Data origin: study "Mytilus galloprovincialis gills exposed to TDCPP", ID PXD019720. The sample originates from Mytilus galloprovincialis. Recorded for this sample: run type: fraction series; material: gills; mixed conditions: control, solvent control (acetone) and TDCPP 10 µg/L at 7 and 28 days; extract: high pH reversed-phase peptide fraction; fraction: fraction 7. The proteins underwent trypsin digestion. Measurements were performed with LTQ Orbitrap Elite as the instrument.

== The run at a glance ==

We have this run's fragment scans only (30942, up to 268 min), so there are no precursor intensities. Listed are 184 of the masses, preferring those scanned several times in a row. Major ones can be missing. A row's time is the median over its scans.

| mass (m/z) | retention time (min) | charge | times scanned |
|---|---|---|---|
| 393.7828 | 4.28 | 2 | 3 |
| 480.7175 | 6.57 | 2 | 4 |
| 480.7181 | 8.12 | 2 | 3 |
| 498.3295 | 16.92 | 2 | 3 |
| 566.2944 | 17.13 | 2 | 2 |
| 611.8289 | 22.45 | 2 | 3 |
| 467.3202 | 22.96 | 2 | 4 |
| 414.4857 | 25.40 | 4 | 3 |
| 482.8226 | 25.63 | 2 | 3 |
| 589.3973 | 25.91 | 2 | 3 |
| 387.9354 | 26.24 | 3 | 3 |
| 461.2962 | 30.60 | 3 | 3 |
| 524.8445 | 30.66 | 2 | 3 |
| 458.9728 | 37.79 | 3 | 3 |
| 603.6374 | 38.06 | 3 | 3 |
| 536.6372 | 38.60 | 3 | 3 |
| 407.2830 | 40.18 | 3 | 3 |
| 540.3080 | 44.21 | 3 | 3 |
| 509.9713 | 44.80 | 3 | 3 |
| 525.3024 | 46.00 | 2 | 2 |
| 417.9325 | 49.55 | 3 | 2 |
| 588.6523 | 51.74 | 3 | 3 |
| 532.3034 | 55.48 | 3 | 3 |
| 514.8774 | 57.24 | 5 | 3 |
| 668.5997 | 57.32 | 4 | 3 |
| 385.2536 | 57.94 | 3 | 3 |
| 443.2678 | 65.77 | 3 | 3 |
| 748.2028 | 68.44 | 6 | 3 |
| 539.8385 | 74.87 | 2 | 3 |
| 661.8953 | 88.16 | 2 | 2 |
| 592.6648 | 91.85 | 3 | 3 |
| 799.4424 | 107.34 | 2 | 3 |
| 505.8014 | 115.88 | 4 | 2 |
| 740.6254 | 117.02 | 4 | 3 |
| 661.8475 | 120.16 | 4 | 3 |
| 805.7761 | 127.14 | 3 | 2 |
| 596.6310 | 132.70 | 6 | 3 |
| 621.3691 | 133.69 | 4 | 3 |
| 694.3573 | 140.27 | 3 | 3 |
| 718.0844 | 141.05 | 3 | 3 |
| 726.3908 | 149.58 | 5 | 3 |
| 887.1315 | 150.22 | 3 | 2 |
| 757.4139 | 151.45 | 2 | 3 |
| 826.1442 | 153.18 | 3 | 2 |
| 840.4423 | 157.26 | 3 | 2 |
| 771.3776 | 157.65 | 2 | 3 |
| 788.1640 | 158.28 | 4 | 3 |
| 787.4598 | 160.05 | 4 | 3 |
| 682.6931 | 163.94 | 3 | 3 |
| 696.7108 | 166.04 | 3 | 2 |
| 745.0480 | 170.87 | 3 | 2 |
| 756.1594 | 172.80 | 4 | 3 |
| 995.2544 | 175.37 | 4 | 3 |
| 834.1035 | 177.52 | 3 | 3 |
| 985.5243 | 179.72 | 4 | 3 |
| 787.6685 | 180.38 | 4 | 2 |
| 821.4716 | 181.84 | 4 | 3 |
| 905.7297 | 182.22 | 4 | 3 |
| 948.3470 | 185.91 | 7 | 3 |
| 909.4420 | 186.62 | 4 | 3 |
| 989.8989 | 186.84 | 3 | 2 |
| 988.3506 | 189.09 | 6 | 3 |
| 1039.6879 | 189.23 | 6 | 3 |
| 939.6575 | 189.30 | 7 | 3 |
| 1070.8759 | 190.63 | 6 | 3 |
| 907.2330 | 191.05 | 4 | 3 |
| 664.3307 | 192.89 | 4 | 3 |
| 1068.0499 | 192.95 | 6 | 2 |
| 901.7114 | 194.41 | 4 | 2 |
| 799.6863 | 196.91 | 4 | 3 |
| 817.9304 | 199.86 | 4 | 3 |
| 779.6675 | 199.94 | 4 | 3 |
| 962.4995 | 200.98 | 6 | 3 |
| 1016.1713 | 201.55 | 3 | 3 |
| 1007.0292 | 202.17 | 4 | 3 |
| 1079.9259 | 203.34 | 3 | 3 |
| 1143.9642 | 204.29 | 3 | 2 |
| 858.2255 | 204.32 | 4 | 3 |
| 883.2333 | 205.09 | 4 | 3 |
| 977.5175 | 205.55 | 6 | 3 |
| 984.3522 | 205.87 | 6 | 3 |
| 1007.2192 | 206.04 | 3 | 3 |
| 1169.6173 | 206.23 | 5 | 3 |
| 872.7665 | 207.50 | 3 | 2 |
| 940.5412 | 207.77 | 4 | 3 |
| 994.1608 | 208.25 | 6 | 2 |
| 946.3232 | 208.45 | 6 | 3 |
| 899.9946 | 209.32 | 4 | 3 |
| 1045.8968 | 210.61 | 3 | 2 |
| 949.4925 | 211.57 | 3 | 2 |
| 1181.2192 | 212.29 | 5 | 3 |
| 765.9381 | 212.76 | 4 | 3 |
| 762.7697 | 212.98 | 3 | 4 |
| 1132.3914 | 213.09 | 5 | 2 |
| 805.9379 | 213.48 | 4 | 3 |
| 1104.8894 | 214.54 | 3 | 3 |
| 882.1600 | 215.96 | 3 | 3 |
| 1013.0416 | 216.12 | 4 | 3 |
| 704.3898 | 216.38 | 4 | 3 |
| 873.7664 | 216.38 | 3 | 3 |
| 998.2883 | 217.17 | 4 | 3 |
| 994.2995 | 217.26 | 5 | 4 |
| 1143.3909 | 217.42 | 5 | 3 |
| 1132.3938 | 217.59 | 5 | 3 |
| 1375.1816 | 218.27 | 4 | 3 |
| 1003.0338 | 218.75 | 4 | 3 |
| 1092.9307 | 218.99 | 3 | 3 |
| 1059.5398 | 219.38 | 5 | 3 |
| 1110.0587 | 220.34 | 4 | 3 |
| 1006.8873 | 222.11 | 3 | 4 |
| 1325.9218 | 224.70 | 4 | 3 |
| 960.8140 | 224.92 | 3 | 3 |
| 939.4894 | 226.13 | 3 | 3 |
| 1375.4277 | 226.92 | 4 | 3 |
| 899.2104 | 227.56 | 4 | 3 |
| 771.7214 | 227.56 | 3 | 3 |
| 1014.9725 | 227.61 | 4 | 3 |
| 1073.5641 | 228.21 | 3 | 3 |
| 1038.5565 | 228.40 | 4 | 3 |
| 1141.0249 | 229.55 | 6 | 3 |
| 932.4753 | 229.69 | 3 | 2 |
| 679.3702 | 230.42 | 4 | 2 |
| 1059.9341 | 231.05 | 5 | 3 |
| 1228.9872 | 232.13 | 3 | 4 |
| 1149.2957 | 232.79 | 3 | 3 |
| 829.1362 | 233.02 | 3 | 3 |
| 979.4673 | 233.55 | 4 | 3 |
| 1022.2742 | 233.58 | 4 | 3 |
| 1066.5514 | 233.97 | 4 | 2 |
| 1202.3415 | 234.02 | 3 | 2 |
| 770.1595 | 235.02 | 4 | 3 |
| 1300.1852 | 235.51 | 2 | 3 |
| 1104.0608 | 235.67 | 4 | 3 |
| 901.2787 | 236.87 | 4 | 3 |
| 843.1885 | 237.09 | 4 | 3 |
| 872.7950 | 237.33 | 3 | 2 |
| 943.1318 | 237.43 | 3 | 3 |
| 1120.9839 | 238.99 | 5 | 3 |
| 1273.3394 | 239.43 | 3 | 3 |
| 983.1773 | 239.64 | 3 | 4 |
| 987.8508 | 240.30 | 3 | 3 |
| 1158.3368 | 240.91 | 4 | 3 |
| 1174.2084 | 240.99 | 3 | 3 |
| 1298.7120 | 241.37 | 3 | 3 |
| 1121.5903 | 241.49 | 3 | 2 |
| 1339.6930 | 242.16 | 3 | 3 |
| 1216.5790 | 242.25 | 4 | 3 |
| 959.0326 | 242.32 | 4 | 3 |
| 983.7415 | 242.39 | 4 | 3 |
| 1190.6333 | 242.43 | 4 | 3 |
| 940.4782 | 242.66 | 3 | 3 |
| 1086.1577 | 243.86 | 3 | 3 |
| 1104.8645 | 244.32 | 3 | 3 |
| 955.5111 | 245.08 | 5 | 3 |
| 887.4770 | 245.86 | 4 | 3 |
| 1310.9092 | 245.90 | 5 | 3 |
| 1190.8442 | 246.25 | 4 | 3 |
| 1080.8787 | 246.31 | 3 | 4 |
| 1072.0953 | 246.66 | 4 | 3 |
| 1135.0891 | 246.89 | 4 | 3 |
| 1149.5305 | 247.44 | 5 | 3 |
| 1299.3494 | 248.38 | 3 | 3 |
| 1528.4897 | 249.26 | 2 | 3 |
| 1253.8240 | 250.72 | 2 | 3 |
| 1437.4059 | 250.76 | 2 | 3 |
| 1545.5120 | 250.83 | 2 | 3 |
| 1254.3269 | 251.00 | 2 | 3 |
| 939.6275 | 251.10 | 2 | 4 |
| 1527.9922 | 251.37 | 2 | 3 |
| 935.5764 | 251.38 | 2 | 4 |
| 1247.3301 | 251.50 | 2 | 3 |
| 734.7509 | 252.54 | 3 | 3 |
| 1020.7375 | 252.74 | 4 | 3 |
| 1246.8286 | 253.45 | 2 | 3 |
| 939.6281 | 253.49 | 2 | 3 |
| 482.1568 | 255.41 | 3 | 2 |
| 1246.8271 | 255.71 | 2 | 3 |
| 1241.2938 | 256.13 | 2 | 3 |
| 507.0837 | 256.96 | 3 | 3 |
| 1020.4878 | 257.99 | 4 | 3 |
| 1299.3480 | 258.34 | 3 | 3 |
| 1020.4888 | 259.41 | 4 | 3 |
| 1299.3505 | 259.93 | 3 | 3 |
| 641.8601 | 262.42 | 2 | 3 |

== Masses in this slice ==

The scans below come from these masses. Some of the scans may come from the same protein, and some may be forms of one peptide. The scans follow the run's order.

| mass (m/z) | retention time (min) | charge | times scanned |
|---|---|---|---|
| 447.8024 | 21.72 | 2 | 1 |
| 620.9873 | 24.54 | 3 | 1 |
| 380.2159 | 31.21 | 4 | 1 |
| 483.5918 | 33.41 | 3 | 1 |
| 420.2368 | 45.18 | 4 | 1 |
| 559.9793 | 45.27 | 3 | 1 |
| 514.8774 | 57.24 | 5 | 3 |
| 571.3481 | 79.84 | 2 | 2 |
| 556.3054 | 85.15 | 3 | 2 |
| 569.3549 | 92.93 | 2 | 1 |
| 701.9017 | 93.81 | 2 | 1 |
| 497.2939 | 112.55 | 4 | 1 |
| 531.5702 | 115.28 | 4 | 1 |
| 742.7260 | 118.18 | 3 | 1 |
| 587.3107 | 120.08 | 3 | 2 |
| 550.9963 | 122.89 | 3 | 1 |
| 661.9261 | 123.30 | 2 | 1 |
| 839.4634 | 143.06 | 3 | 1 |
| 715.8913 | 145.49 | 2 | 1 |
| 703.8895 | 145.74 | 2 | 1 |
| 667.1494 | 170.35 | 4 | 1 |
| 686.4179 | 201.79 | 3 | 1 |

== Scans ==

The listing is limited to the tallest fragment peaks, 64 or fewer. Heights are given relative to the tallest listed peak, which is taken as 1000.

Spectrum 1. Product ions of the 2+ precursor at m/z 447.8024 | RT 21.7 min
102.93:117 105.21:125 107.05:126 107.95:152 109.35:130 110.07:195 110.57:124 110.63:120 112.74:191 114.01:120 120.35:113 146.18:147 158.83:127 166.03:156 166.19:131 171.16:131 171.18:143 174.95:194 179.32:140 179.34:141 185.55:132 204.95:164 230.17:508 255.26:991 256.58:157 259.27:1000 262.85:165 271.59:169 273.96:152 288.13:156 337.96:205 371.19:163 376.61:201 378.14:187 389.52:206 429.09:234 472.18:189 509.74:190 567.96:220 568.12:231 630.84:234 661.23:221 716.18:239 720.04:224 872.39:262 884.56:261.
Fragment assignments: no ion series assigned
Top candidate: no peptide assigned

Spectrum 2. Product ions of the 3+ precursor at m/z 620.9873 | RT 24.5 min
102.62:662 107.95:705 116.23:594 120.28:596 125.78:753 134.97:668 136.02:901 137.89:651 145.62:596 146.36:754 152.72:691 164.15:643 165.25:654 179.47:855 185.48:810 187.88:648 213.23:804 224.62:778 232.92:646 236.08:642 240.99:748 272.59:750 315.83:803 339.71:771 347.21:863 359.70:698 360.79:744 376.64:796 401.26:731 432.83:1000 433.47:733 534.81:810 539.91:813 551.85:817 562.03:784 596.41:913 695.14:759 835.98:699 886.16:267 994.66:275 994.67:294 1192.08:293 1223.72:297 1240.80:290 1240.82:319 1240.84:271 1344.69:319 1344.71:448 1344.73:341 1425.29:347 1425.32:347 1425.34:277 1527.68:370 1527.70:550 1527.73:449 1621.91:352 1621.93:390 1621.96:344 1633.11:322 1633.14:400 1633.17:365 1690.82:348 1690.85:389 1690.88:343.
Fragment assignments: no ion series assigned
Top candidate: unknown

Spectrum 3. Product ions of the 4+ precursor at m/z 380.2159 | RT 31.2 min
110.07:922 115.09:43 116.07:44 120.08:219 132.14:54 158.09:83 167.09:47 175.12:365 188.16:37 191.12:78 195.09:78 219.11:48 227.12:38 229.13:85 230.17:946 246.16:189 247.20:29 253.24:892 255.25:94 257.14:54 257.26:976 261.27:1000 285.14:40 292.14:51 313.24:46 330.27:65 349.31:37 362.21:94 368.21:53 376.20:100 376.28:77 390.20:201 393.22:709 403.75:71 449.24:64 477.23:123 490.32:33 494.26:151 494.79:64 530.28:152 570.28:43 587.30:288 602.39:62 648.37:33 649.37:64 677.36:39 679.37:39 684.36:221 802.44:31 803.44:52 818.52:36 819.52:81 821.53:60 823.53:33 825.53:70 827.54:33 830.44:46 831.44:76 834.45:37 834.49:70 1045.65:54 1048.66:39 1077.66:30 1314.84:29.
Fragment assignments: y1 at 175.12 | y2 at 246.16 | y3 at 393.22 | y4 at 530.28 | y5 at 587.30 | y6 at 684.36 | b1 at 390.20 | b2 at 477.23 | b3 at 834.49 | b5^2 at 494.79 | y1-NH3 at 158.09 | y2-NH3 at 229.13 | y3-NH3 at 376.20 | y5-NH3 at 570.28 | a1 at 362.21 | a2 at 449.24 | internal-PGH at 292.14 | Imm-H at 110.07 | Imm-F at 120.08 | whole tag at 230.17
Top candidate: (+229.16)-C(+57.02)SK(+229.16)PGHFAR - firm, 99%
Protein: Cellular nucleic acid-binding protein (MGAL_10B003447, A0A8B6EM47)

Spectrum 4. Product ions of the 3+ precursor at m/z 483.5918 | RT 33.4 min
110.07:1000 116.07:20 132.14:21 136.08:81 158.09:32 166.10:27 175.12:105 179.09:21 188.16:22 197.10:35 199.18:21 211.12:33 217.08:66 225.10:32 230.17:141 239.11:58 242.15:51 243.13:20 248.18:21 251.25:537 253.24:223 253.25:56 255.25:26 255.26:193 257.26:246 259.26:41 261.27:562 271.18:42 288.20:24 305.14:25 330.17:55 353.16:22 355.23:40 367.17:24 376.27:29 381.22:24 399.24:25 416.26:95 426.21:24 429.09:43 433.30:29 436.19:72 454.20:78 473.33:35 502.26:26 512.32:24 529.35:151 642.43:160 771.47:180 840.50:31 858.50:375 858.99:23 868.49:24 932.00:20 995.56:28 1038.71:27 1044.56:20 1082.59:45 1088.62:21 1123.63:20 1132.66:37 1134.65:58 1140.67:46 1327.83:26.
Fragment assignments: y1 at 175.12 | y2 at 288.20 | y3 at 416.26 | y4 at 529.35 | y5 at 642.43 | y6 at 771.47 | y7 at 858.50 | y8 at 995.56 | y9 at 1082.59 | b2 at 239.11 | b3 at 367.17 | b4 at 454.20 | y1-NH3 at 158.09 | y2-NH3 at 271.18 | y3-NH3 at 399.24 | y4-NH3 at 512.32 | y7-H2O at 840.50 | b4-H2O at 436.19 | a2 at 211.12 | a4 at 426.21 | internal-SH-CO at 197.10 | internal-SE at 217.08 | internal-SH at 225.10 | internal-IQ at 242.15 | internal-EL at 243.13 | internal-SEL at 330.17 | internal-QSH at 353.16 | internal-LIQ at 355.23 | Imm-H at 110.07
Top candidate: HTQSHSELIQLR - firm, 99%
Protein: Uncharacterized protein (MGAL_10B076897, A0A8B6DLG9)

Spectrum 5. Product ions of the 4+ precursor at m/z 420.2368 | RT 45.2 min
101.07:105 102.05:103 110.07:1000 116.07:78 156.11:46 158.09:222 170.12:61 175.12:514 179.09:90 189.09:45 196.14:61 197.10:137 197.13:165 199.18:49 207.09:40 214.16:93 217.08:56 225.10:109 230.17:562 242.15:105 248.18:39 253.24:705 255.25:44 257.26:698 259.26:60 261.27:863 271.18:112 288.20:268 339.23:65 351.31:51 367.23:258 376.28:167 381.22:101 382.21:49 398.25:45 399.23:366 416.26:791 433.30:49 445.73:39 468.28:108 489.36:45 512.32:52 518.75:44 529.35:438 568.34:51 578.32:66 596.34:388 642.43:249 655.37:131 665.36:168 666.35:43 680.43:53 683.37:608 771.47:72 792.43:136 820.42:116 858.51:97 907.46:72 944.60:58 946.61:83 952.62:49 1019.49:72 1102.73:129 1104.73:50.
Against scan 4, this peptide measures about 229.16 Da heavier. Shared peaks include scan 4's y1, y2, y3, y4, y5, y6 and y7. Moved by the same mass: scan 4's b2 to 468.28, b3 to 596.34, b4 to 683.37.
Fragment assignments: y1 at 175.12 | y2 at 288.20 | y3 at 416.26 | y4 at 529.35 | y5 at 642.43 | y6 at 771.47 | y7 at 858.51 | b1 at 367.23 | b2 at 468.28 | b3 at 596.34 | b4 at 683.37 | b5 at 820.42 | b6 at 907.46 | b7^2 at 518.75 | y1-NH3 at 158.09 | y2-NH3 at 271.18 | y3-H2O at 398.25 | y3-NH3 at 399.23 | y4-NH3 at 512.32 | b3-H2O at 578.32 | b4-H2O at 665.36 | a1 at 339.23 | a3 at 568.34 | a4 at 655.37 | a5 at 792.43 | internal-SE-CO at 189.09 | internal-SH-CO at 197.10 | internal-SH-H2O at 207.09 | internal-IQ-CO at 214.16 | internal-SE at 217.08 | internal-SH at 225.10 | internal-IQ at 242.15 | Imm-Q at 101.07 | Imm-E at 102.05 | Imm-H at 110.07 | whole tag at 230.17
Top candidate: (+229.16)-HTQSHSELIQLR - firm, 99%
Protein: Uncharacterized protein (MGAL_10B076897, A0A8B6DLG9)

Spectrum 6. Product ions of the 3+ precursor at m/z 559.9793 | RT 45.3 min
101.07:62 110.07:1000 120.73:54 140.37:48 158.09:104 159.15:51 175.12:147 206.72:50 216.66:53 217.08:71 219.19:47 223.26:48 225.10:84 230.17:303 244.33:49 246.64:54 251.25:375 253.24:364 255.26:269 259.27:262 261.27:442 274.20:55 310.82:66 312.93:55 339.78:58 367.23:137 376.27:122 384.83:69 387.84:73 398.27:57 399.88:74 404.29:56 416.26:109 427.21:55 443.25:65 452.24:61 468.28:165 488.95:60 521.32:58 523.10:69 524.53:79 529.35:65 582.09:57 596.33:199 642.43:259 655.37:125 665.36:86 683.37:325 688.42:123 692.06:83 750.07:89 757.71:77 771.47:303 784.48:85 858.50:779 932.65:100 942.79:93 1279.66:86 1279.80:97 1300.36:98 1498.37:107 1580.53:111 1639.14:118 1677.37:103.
The same neutral mass as scan 5, in a different charge state and at about the same time. Recurring here: that scan's b3, b4, y1, y3, y4, y5, y6 and y7.
Fragment assignments: y1 at 175.12 | y3 at 416.26 | y4 at 529.35 | y5 at 642.43 | y6 at 771.47 | y7 at 858.50 | b1 at 367.23 | b2 at 468.28 | b3 at 596.33 | b4 at 683.37 | y1-NH3 at 158.09 | b4-H2O at 665.36 | a4 at 655.37 | internal-SE at 217.08 | internal-SH at 225.10 | internal-SELI at 443.25 | Imm-Q at 101.07 | Imm-H at 110.07 | whole tag at 230.17
Top candidate: (+229.16)-HTQSHSELIQLR - firm, 99%
Protein: Uncharacterized protein (MGAL_10B076897, A0A8B6DLG9)

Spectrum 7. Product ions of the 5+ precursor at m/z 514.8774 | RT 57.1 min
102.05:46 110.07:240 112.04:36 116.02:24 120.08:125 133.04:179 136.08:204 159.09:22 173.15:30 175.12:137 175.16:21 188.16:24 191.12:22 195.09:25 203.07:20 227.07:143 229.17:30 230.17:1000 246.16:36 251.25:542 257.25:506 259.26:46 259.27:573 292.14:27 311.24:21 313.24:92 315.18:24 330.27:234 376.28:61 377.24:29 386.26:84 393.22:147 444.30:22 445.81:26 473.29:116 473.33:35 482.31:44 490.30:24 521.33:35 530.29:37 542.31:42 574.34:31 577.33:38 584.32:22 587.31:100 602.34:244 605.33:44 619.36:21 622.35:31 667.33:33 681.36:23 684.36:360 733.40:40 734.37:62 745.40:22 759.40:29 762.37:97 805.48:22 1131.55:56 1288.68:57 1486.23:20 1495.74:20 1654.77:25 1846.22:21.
Against scan 3, the neutral mass is about 1052.52 Da heavier. Shared peaks include scan 3's y1, y2, y3, y4, y5 and y6.
Fragment assignments: y1 at 175.12 | y2 at 246.16 | y3 at 393.22 | y4 at 530.29 | y5 at 587.31 | y6 at 684.36 | y9 at 1288.68 | b3 at 602.34 | b4 at 762.37 | y6-NH3 at 667.33 | b2-H2O at 227.07 | b3-H2O at 584.32 | a1 at 102.05 | a3 at 574.34 | a4 at 734.37 | internal-PGH at 292.14 | internal-K(+229.16)C(+57.02)S at 605.33 | internal-K(+229.16)C(+57.02)Y at 681.36 | Imm-H at 110.07 | Imm-F at 120.08 | Imm-C(cam) at 133.04 | Imm-Y at 136.08 | whole tag at 230.17
Top candidate: (+42.01)-SDK(+229.16)C(+57.02)YK(+229.16)C(+57.02)SK(+229.16)PGHFAR - firm, 99%
Protein: Cellular nucleic acid-binding protein (MGAL_10B003447, A0A8B6EM47)

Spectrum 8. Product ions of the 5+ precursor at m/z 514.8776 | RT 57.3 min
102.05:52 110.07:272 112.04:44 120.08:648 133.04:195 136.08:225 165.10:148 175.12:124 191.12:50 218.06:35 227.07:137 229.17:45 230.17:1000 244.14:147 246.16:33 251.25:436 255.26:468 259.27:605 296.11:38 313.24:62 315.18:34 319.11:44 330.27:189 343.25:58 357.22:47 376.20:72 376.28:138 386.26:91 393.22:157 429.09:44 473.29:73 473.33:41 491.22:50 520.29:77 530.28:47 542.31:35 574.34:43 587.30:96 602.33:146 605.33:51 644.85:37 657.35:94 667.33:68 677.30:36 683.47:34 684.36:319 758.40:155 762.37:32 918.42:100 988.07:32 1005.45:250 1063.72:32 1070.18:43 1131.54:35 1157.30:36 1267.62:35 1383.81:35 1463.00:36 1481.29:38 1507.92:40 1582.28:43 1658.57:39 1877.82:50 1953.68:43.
The same precursor as scan 7 and at about the same time. Recurring here: that scan's b3, b4, y1, y2, y3, y4, y5 and y6.
Fragment assignments: y1 at 175.12 | y2 at 246.16 | y3 at 393.22 | y4 at 530.28 | y5 at 587.30 | y6 at 684.36 | y9^2 at 644.85 | b3 at 602.33 | b4 at 762.37 | y3-NH3 at 376.20 | y6-NH3 at 667.33 | b2-H2O at 227.07 | a1 at 102.05 | a3 at 574.34 | internal-K(+229.16)C(+57.02)S at 605.33 | Imm-H at 110.07 | Imm-F at 120.08 | Imm-C(cam) at 133.04 | Imm-Y at 136.08 | whole tag at 230.17
Top candidate: (+42.01)-SDK(+229.16)C(+57.02)YK(+229.16)C(+57.02)SK(+229.16)PGHFAR - firm, 99%
Protein: Cellular nucleic acid-binding protein (MGAL_10B003447, A0A8B6EM47)

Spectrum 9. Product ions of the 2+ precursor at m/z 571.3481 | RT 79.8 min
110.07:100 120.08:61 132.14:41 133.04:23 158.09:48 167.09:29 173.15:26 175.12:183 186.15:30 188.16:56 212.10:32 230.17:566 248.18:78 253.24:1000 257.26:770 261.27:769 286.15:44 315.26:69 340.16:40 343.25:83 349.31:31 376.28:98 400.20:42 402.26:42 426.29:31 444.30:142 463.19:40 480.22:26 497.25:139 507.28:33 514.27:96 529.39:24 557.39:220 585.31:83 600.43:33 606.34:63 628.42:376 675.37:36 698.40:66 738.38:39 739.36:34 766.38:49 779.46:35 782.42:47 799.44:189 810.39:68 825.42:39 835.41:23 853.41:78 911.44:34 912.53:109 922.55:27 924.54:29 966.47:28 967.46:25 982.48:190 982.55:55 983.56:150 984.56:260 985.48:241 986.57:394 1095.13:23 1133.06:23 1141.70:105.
Fragment assignments: y1 at 175.12 | y4 at 514.27 | y5 at 585.31 | y6 at 698.40 | y7 at 799.44 | b1 at 343.25 | b2 at 444.30 | b3 at 557.39 | b4 at 628.42 | y1-NH3 at 158.09 | y2-NH3 at 286.15 | y3-NH3 at 400.20 | y4-NH3 at 497.25 | y7-NH3 at 782.42 | b2-H2O at 426.29 | a1 at 315.26 | a3 at 529.39 | a4 at 600.43 | parent at 1141.70 | internal-PNQ at 340.16 | whole tag at 230.17
Top candidate: (+229.16)-LTLAPNQR - firm, 99%
Protein: Partitioning defective protein 6 (MGAL_10B061622, A0A8B6F0G8)

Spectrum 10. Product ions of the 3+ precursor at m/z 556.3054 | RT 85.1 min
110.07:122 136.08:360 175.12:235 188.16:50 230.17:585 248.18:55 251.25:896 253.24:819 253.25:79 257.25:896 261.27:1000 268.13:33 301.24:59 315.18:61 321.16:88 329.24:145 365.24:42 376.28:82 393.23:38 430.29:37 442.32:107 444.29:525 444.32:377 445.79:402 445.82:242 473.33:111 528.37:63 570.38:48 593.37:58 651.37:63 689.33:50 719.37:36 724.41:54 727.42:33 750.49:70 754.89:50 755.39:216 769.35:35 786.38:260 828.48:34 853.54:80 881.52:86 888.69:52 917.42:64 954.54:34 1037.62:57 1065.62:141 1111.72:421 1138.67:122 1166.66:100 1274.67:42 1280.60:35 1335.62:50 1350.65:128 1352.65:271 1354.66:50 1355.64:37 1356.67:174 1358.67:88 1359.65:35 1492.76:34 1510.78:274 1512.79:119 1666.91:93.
Fragment assignments: y1 at 175.12 | y5 at 689.33 | y6 at 786.38 | y7 at 917.42 | y8 at 1274.67 | b1 at 393.23 | b2 at 750.49 | b3 at 881.52 | b5 at 1065.62 | b6 at 1166.66 | y2-NH3 at 321.16 | y6-NH3 at 769.35 | a1 at 365.24 | a3 at 853.54 | a5 at 1037.62 | a6 at 1138.67 | parent at 1666.91 | Imm-Y at 136.08 | whole tag at 230.17
Top candidate: (+229.16)-YK(+229.16)MPSTYYR - firm, 99%
Protein: Heterogeneous nuclear ribonucleoprotein K (MGAL_10B008791, A0A8B6C9W7)

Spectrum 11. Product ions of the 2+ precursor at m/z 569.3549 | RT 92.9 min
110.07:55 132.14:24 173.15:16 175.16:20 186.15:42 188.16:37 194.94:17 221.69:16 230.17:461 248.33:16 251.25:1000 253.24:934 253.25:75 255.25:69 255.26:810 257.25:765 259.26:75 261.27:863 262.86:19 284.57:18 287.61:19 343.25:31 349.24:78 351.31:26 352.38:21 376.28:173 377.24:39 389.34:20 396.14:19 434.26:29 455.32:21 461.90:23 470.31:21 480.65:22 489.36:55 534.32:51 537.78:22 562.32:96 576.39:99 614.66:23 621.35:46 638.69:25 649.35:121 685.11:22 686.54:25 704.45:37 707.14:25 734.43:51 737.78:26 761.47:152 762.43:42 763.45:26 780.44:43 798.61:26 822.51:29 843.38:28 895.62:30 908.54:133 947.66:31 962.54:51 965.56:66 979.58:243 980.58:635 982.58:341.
Fragment assignments: y1 at 376.28 | y2 at 489.36 | y3 at 576.39 | y5 at 704.45 | y6 at 761.47 | b1 at 377.24 | b2 at 434.26 | b4 at 562.32 | b5 at 649.35 | b6 at 762.43 | a1 at 349.24 | a4 at 534.32 | a5 at 621.35 | a6 at 734.43 | whole tag at 230.17
Top candidate: (+229.16)-FGGASIK(+229.16) - tentative, 40%; or (+229.16)-GFGASIK(+229.16) - speculative, 35%

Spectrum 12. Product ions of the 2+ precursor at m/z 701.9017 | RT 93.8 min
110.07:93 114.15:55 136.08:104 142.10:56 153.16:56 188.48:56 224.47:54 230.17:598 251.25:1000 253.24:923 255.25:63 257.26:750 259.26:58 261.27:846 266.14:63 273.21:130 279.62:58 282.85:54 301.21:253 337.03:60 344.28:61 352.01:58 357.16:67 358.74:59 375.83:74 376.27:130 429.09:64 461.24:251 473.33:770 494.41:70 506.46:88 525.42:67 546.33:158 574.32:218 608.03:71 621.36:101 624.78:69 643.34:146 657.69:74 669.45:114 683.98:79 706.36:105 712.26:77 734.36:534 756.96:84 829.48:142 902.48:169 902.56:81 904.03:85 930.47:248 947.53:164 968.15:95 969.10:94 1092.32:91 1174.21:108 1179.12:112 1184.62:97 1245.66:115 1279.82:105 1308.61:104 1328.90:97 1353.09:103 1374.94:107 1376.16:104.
Fragment assignments: y1 at 376.27 | y2 at 473.33 | y4 at 669.45 | y5 at 829.48 | b1 at 301.21 | b2 at 461.24 | b3 at 574.32 | b4 at 734.36 | b6 at 930.47 | a1 at 273.21 | a3 at 546.33 | a4 at 706.36 | a6 at 902.48 | internal-C(+57.02)PV at 357.16 | whole tag at 230.17
Top candidate: (+229.16)-AC(+57.02)LC(+57.02)PVPK(+229.16) - firm, 99%
Protein: Hemicentin-1 (MGAL_10B014065, A0A8B6EB50)

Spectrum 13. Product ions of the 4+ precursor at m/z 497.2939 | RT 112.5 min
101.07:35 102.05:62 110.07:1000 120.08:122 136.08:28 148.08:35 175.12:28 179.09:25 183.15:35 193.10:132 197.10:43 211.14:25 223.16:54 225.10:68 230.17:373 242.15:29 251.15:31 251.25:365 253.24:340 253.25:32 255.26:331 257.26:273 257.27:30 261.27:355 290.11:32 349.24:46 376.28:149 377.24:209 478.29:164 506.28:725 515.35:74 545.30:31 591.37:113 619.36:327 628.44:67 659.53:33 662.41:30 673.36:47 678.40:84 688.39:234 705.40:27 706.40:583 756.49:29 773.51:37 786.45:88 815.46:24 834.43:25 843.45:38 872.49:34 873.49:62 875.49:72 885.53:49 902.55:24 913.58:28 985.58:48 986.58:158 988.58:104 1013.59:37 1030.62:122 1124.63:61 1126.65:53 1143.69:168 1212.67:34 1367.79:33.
Fragment assignments: y1 at 376.28 | y4 at 773.51 | y5 at 902.55 | y6 at 1030.62 | y7 at 1143.69 | y9 at 1367.79 | b1 at 377.24 | b2 at 506.28 | b3 at 619.36 | b4 at 706.40 | b5 at 843.45 | y2-NH3 at 515.35 | y3-NH3 at 628.44 | y4-NH3 at 756.49 | y5-NH3 at 885.53 | y6-NH3 at 1013.59 | b4-H2O at 688.39 | a1 at 349.24 | a2 at 478.29 | a3 at 591.37 | a4 at 678.40 | a5 at 815.46 | internal-SH-CO at 197.10 | internal-HL-CO at 223.16 | internal-SH at 225.10 | internal-LQ at 242.15 | internal-HL at 251.15 | Imm-Q at 101.07 | Imm-E at 102.05 | Imm-H at 110.07 | Imm-F at 120.08 | whole tag at 230.17
Top candidate: (+229.16)-FEISHLQEQLRK(+229.16) - firm, 99%
Protein: Uncharacterized protein (MGAL_10B076897, A0A8B6DLG9)

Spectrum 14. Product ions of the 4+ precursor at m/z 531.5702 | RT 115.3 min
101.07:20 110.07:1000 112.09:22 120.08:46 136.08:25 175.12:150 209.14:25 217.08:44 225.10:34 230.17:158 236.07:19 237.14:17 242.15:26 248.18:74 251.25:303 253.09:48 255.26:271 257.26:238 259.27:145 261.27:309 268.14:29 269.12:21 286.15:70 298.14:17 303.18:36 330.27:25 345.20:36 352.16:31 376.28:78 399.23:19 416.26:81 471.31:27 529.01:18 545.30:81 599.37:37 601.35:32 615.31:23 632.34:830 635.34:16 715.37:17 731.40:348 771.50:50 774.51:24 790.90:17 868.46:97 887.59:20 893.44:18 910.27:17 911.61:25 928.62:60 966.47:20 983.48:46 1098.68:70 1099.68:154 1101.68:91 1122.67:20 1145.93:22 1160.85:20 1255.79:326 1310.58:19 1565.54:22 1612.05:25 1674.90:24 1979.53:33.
Fragment assignments: y1 at 175.12 | y2 at 303.18 | y3 at 416.26 | y4 at 545.30 | y5 at 632.34 | y6 at 731.40 | y7 at 868.46 | y8 at 983.48 | b1 at 345.20 | b4 at 928.62 | b7 at 1255.79 | y2-NH3 at 286.15 | y3-NH3 at 399.23 | y5-NH3 at 615.31 | y8-NH3 at 966.47 | internal-HV-CO at 209.14 | internal-SE at 217.08 | internal-DH-CO at 225.10 | internal-HV at 237.14 | internal-IQ at 242.15 | internal-DH at 253.09 | internal-VDH at 352.16 | Imm-Q at 101.07 | Imm-H at 110.07 | Imm-R-NH3 at 112.09 | whole tag at 230.17
Top candidate: (+229.16)-DK(+229.16)LLLVDHVSEIQR - firm, 99%
Protein: Uncharacterized protein (MGAL_10B076897, A0A8B6DLG9)

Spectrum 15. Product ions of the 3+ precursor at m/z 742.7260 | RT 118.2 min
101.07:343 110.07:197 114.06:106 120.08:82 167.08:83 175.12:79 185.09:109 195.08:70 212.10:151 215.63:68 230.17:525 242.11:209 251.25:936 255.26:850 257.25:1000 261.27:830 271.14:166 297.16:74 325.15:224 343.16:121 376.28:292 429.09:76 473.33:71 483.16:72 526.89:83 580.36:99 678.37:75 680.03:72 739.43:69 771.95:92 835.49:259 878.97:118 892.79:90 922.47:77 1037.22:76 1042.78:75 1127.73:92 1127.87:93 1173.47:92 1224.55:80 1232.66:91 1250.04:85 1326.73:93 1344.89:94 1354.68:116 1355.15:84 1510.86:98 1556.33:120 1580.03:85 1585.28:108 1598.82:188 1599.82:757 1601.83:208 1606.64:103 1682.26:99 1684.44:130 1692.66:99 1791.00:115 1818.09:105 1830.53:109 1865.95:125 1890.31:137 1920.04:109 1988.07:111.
Fragment assignments: y1 at 376.28 | y3 at 580.36 | y6 at 835.49 | y9 at 1232.66 | b1 at 114.06 | b2 at 242.11 | b3 at 343.16 | b3-H2O at 325.15 | Imm-Q at 101.07 | Imm-F at 120.08 | whole tag at 230.17
Top candidate: (+42.01)-AQTQPAQARPWNPSAGFK(+229.16) - fair, 80%
Protein: Signal recognition particle subunit SRP19 (MGAL_10B028554, A0A8B6C3V3), if the peptide is right

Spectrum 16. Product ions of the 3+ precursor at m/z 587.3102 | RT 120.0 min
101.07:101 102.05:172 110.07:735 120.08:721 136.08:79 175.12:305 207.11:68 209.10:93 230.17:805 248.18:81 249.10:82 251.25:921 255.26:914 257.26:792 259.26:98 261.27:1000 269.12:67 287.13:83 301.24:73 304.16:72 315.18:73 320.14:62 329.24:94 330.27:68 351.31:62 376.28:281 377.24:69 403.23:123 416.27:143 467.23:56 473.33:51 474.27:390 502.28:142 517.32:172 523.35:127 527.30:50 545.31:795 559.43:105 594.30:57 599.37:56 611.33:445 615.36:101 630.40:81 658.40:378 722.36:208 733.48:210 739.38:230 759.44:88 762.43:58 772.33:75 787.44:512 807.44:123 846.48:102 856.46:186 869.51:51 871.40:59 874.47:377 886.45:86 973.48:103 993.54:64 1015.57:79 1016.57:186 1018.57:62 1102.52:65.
Fragment assignments: y1 at 175.12 | y2 at 304.16 | y3 at 403.23 | y4 at 474.27 | y5 at 611.33 | y6 at 739.38 | y7 at 886.45 | y8 at 973.48 | y9 at 1102.52 | b1 at 329.24 | b2 at 416.27 | b3 at 545.31 | b4 at 658.40 | b5 at 787.44 | b6 at 874.47 | y2-NH3 at 287.13 | y5-NH3 at 594.30 | y6-NH3 at 722.36 | b3-H2O at 527.30 | b6-H2O at 856.46 | a1 at 301.24 | a3 at 517.32 | a4 at 630.40 | a5 at 759.44 | a6 at 846.48 | internal-HA at 209.10 | Imm-Q at 101.07 | Imm-E at 102.05 | Imm-H at 110.07 | Imm-F at 120.08 | whole tag at 230.17
Top candidate: (+229.16)-VSELESFQHAVER - firm, 99%
Protein: Uncharacterized protein (MGAL_10B076897, A0A8B6DLG9)

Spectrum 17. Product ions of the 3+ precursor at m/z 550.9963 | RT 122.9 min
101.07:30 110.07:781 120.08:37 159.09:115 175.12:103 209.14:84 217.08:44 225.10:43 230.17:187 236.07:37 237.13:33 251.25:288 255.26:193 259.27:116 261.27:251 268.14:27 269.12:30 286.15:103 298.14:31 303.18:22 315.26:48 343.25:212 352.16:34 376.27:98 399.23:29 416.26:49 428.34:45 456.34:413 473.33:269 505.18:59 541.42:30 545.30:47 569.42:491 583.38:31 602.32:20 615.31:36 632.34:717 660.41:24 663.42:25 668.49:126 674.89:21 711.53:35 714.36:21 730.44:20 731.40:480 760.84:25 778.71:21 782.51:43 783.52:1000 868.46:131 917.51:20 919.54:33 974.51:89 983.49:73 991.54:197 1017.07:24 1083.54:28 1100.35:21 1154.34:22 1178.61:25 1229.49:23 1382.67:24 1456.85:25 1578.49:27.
Against scan 14, this peptide measures about 472.28 Da lighter. Shared peaks include scan 14's y1, y2, y3, y4, y5, y6, y7 and y8. Shifted by that mass: that scan's b4 to 456.34 (b2 here), b7 to 783.52 (b5 here).
Fragment assignments: y1 at 175.12 | y2 at 303.18 | y3 at 416.26 | y4 at 545.30 | y5 at 632.34 | y6 at 731.40 | y7 at 868.46 | y8 at 983.49 | b1 at 343.25 | b2 at 456.34 | b3 at 569.42 | b4 at 668.49 | b5 at 783.52 | y2-NH3 at 286.15 | y3-NH3 at 399.23 | y5-NH3 at 615.31 | y10-NH3 at 1178.61 | a1 at 315.26 | a2 at 428.34 | a3 at 541.42 | internal-HV-CO at 209.14 | internal-SE at 217.08 | internal-HV at 237.13 | internal-VDH at 352.16 | Imm-Q at 101.07 | Imm-H at 110.07 | whole tag at 230.17
Top candidate: (+229.16)-LLLVDHVSEIQR - firm, 99%
Protein: Uncharacterized protein (MGAL_10B076897, A0A8B6DLG9)

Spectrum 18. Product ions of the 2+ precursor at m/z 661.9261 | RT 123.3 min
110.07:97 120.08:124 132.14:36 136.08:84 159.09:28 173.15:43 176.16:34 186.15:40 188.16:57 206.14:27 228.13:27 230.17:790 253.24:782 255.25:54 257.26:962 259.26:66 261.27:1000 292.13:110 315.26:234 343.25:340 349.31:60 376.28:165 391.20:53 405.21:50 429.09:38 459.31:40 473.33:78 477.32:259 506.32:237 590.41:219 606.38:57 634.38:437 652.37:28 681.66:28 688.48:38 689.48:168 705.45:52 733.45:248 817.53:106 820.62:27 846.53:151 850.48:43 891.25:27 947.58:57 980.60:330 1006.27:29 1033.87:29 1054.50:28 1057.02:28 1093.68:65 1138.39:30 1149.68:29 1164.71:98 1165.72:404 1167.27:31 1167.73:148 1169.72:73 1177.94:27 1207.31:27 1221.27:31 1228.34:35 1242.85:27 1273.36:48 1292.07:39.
Fragment assignments: y1 at 376.28 | y2 at 477.32 | y3 at 590.41 | y4 at 689.48 | y5 at 817.53 | y6 at 980.60 | b1 at 343.25 | b2 at 506.32 | b3 at 634.38 | b4 at 733.45 | b5 at 846.53 | b6 at 947.58 | y2-H2O at 459.31 | a1 at 315.26 | a3 at 606.38 | a4 at 705.45 | internal-YQV at 391.20 | Imm-Y at 136.08 | whole tag at 230.17
Top candidate: (+229.16)-IYQVITK(+229.16) - firm, 99%
Protein: Serine/threonine-protein kinase RIO1 (MGAL_10B021147, A0A8B6ETL5)

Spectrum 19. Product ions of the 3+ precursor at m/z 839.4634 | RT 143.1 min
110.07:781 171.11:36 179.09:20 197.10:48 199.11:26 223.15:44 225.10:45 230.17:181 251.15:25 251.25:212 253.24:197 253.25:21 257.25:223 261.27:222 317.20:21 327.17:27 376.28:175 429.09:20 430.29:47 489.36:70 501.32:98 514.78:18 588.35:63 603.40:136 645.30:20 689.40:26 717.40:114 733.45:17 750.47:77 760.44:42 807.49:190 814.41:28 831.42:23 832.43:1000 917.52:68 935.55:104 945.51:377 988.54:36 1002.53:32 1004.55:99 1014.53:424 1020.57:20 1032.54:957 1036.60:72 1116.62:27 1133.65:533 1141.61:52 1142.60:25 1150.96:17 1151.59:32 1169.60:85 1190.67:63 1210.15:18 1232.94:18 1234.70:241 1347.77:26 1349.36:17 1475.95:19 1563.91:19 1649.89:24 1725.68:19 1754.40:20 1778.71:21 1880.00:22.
Fragment assignments: y1 at 376.28 | y2 at 489.36 | y3 at 603.40 | y4 at 750.47 | y5 at 807.49 | y6 at 935.55 | y7 at 1036.60 | y8 at 1133.65 | y9 at 1234.70 | y10 at 1347.77 | b1 at 317.20 | b2 at 430.29 | b3 at 501.32 | b4 at 588.35 | b5 at 717.40 | b6 at 832.43 | b7 at 945.51 | b8 at 1032.54 | b9 at 1169.60 | y4-NH3 at 733.45 | y8-NH3 at 1116.62 | b6-H2O at 814.41 | b9-H2O at 1151.59 | a5 at 689.40 | a7 at 917.52 | a8 at 1004.55 | a9 at 1141.61 | internal-TP-CO at 171.11 | internal-SH-CO at 197.10 | internal-TP at 199.11 | internal-HI-CO at 223.15 | internal-SH at 225.10 | internal-HI at 251.15 | internal-PTQ at 327.17 | internal-PTQGFN at 645.30 | Imm-H at 110.07 | whole tag at 230.17
Top candidate: (+229.16)-SLASEDISHITPTQGFNIK(+229.16) - firm, 99%
Protein: ADP-ribosylation factor-like protein 3 (MGAL_10B044394, A0A8B6ELF4)

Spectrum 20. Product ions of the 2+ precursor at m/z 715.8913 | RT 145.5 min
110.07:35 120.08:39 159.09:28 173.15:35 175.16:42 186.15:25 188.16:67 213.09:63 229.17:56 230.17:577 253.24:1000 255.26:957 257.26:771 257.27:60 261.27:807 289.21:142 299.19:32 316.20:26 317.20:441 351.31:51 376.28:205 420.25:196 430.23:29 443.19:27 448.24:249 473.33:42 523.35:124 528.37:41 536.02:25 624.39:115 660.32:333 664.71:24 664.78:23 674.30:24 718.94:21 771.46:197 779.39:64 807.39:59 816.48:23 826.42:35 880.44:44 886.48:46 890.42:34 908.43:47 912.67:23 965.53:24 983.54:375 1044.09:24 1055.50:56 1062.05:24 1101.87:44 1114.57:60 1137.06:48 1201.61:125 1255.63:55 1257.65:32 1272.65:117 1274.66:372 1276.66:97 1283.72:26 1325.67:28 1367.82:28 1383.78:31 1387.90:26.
Fragment assignments: y1 at 376.28 | y2 at 523.35 | y3 at 624.39 | y4 at 771.46 | y5 at 886.48 | y6 at 983.54 | y7 at 1114.57 | b1 at 317.20 | b2 at 448.24 | b4 at 660.32 | b5 at 807.39 | b6 at 908.43 | b7 at 1055.50 | y6-H2O at 965.53 | b2-H2O at 430.23 | b6-H2O at 890.42 | a1 at 289.21 | a2 at 420.25 | a5 at 779.39 | a6 at 880.44 | Imm-F at 120.08 | whole tag at 230.17
Top candidate: (+229.16)-SMPDFTFK(+229.16) - firm, 99%
Protein: Uncharacterized protein (MGAL_10B076897, A0A8B6DLG9)

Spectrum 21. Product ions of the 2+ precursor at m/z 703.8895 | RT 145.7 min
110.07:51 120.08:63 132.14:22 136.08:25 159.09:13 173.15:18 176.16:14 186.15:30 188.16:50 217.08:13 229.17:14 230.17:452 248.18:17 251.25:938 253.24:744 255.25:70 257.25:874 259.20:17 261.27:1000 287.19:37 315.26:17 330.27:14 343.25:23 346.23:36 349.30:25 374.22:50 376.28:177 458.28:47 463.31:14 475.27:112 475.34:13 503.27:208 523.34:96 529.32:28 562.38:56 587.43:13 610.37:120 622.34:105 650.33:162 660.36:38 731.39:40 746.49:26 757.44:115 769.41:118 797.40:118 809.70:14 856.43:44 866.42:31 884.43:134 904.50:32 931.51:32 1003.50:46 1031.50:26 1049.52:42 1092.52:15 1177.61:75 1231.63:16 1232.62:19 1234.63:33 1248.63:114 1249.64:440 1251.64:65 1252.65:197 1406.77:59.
Fragment assignments: y1 at 376.28 | y2 at 523.34 | y3 at 610.37 | y4 at 757.44 | y5 at 904.50 | b1 at 287.19 | b2 at 374.22 | b3 at 503.27 | b4 at 650.33 | b5 at 797.40 | b6 at 884.43 | b7 at 1031.50 | b6-H2O at 866.42 | a1 at 259.20 | a2 at 346.23 | a3 at 475.27 | a4 at 622.34 | a5 at 769.41 | a6 at 856.43 | a7 at 1003.50 | parent at 1406.77 | Imm-F at 120.08 | whole tag at 230.17
Top candidate: (+229.16)-GSEFFSFK(+229.16) - firm, 99%
Protein: alanine transaminase (MGAL_10B047857, A0A8B6EIW3)

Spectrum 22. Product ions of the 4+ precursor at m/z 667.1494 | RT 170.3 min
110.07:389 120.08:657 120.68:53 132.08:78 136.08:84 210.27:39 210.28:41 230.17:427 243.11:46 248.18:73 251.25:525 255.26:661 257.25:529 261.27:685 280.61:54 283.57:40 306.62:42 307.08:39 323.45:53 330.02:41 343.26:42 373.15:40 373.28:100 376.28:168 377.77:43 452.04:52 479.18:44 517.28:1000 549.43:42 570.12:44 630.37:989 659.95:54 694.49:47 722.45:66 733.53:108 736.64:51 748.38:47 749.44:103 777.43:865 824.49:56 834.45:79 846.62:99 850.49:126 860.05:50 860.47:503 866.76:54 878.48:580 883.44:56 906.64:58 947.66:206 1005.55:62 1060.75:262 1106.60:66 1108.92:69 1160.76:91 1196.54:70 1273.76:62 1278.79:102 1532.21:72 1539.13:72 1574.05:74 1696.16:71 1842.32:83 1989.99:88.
Fragment assignments: y1 at 376.28 | y2 at 733.53 | y3 at 846.62 | y4 at 947.66 | y5 at 1060.75 | b3 at 517.28 | b4 at 630.37 | b5 at 777.43 | b6 at 878.48 | b6-H2O at 860.47 | a5 at 749.44 | a6 at 850.49 | internal-NQ at 243.11 | Imm-F at 120.08 | whole tag at 230.17
Top candidate: (+229.16)-ATDLFTINQDSGIITLK(+229.16)K(+229.16) - firm, 99%
Protein: Protocadherin Fat 4 (MGAL_10B068602, A0A8B6FW24)

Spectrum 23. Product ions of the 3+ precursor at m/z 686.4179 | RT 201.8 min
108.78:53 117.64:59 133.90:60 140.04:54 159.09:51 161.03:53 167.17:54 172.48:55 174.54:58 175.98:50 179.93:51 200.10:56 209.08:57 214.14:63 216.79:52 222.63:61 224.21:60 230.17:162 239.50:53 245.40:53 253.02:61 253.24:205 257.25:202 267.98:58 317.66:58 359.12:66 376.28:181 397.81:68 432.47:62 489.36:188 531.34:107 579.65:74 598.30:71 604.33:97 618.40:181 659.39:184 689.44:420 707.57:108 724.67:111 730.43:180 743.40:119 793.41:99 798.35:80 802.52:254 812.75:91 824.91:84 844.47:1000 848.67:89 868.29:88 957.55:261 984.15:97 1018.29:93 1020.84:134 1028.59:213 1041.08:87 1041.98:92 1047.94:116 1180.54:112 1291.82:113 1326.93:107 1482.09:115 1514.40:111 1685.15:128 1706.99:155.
Fragment assignments: y1 at 376.28 | y2 at 489.36 | y3 at 618.40 | y4 at 689.44 | y5 at 802.52 | b3 at 531.34 | b4 at 659.39 | b5 at 730.43 | b6 at 844.47 | b7 at 957.55 | b8 at 1028.59 | internal-QA at 200.10 | whole tag at 230.17
Top candidate: (+229.16)-LTSQANIAQVLAELK(+229.16) - firm, 99%
Protein: AP-1 complex subunit beta-1 (MGAL_10B027472, A0A8B6DB68)

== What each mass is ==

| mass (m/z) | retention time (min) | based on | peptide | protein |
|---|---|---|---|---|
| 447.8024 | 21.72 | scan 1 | not assigned | - |
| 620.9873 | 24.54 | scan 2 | not assigned | - |
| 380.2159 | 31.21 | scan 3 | (+229.16)-C(+57.02)SK(+229.16)PGHFAR | Cellular nucleic acid-binding protein (A0A8B6EM47) |
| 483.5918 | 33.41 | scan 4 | HTQSHSELIQLR | Uncharacterized protein (A0A8B6DLG9) |
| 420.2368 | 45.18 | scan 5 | (+229.16)-HTQSHSELIQLR | Uncharacterized protein (A0A8B6DLG9) |
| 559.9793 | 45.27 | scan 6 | (+229.16)-HTQSHSELIQLR | Uncharacterized protein (A0A8B6DLG9) |
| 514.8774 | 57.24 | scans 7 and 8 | (+42.01)-SDK(+229.16)C(+57.02)YK(+229.16)C(+57.02)SK(+229.16)PGHFAR | Cellular nucleic acid-binding protein (A0A8B6EM47) |
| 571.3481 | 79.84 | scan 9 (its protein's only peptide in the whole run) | (+229.16)-LTLAPNQR | Partitioning defective protein 6 (A0A8B6F0G8) (rests on one peptide) |
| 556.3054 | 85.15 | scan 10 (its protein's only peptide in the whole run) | (+229.16)-YK(+229.16)MPSTYYR | Heterogeneous nuclear ribonucleoprotein K (A0A8B6C9W7) (rests on one peptide) |
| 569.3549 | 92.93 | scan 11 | (+229.16)-FGGASIK(+229.16) (only a guess) | - |
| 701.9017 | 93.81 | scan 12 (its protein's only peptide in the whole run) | (+229.16)-AC(+57.02)LC(+57.02)PVPK(+229.16) | Hemicentin-1 (A0A8B6EB50) (rests on one peptide) |
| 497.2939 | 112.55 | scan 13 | (+229.16)-FEISHLQEQLRK(+229.16) | Uncharacterized protein (A0A8B6DLG9) |
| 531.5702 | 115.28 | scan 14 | (+229.16)-DK(+229.16)LLLVDHVSEIQR | Uncharacterized protein (A0A8B6DLG9) |
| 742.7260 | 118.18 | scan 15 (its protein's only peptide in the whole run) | (+42.01)-AQTQPAQARPWNPSAGFK(+229.16) (uncertain) | Signal recognition particle subunit SRP19 (A0A8B6C3V3), if the peptide is right (rests on one peptide) |
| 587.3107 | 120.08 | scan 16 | (+229.16)-VSELESFQHAVER | Uncharacterized protein (A0A8B6DLG9) |
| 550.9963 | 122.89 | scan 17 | (+229.16)-LLLVDHVSEIQR | Uncharacterized protein (A0A8B6DLG9) |
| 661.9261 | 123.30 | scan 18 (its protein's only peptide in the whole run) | (+229.16)-IYQVITK(+229.16) | Serine/threonine-protein kinase RIO1 (A0A8B6ETL5) (rests on one peptide) |
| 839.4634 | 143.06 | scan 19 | (+229.16)-SLASEDISHITPTQGFNIK(+229.16) | ADP-ribosylation factor-like protein 3 (A0A8B6ELF4) |
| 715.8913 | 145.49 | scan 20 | (+229.16)-SMPDFTFK(+229.16) | Uncharacterized protein (A0A8B6DLG9) |
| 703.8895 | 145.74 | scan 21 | (+229.16)-GSEFFSFK(+229.16) | alanine transaminase (A0A8B6EIW3) |
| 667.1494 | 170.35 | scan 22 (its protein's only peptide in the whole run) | (+229.16)-ATDLFTINQDSGIITLK(+229.16)K(+229.16) | Protocadherin Fat 4 (A0A8B6FW24) (rests on one peptide) |
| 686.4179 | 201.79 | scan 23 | (+229.16)-LTSQANIAQVLAELK(+229.16) | AP-1 complex subunit beta-1 (A0A8B6DB68) |

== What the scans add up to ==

- Scans 3, 7 and 8: 2 peptides of Cellular nucleic acid-binding protein (MGAL_10B003447, A0A8B6EM47). These scans cover residues 2-16 of its 234 residues.
- Scans 4, 5, 6, 13, 14, 16, 17 and 20: 6 peptides of Uncharacterized protein (MGAL_10B076897, A0A8B6DLG9). These scans cover residues 44-51, 362-373, 381-392, 425-437 and 445-458 of its 529 residues.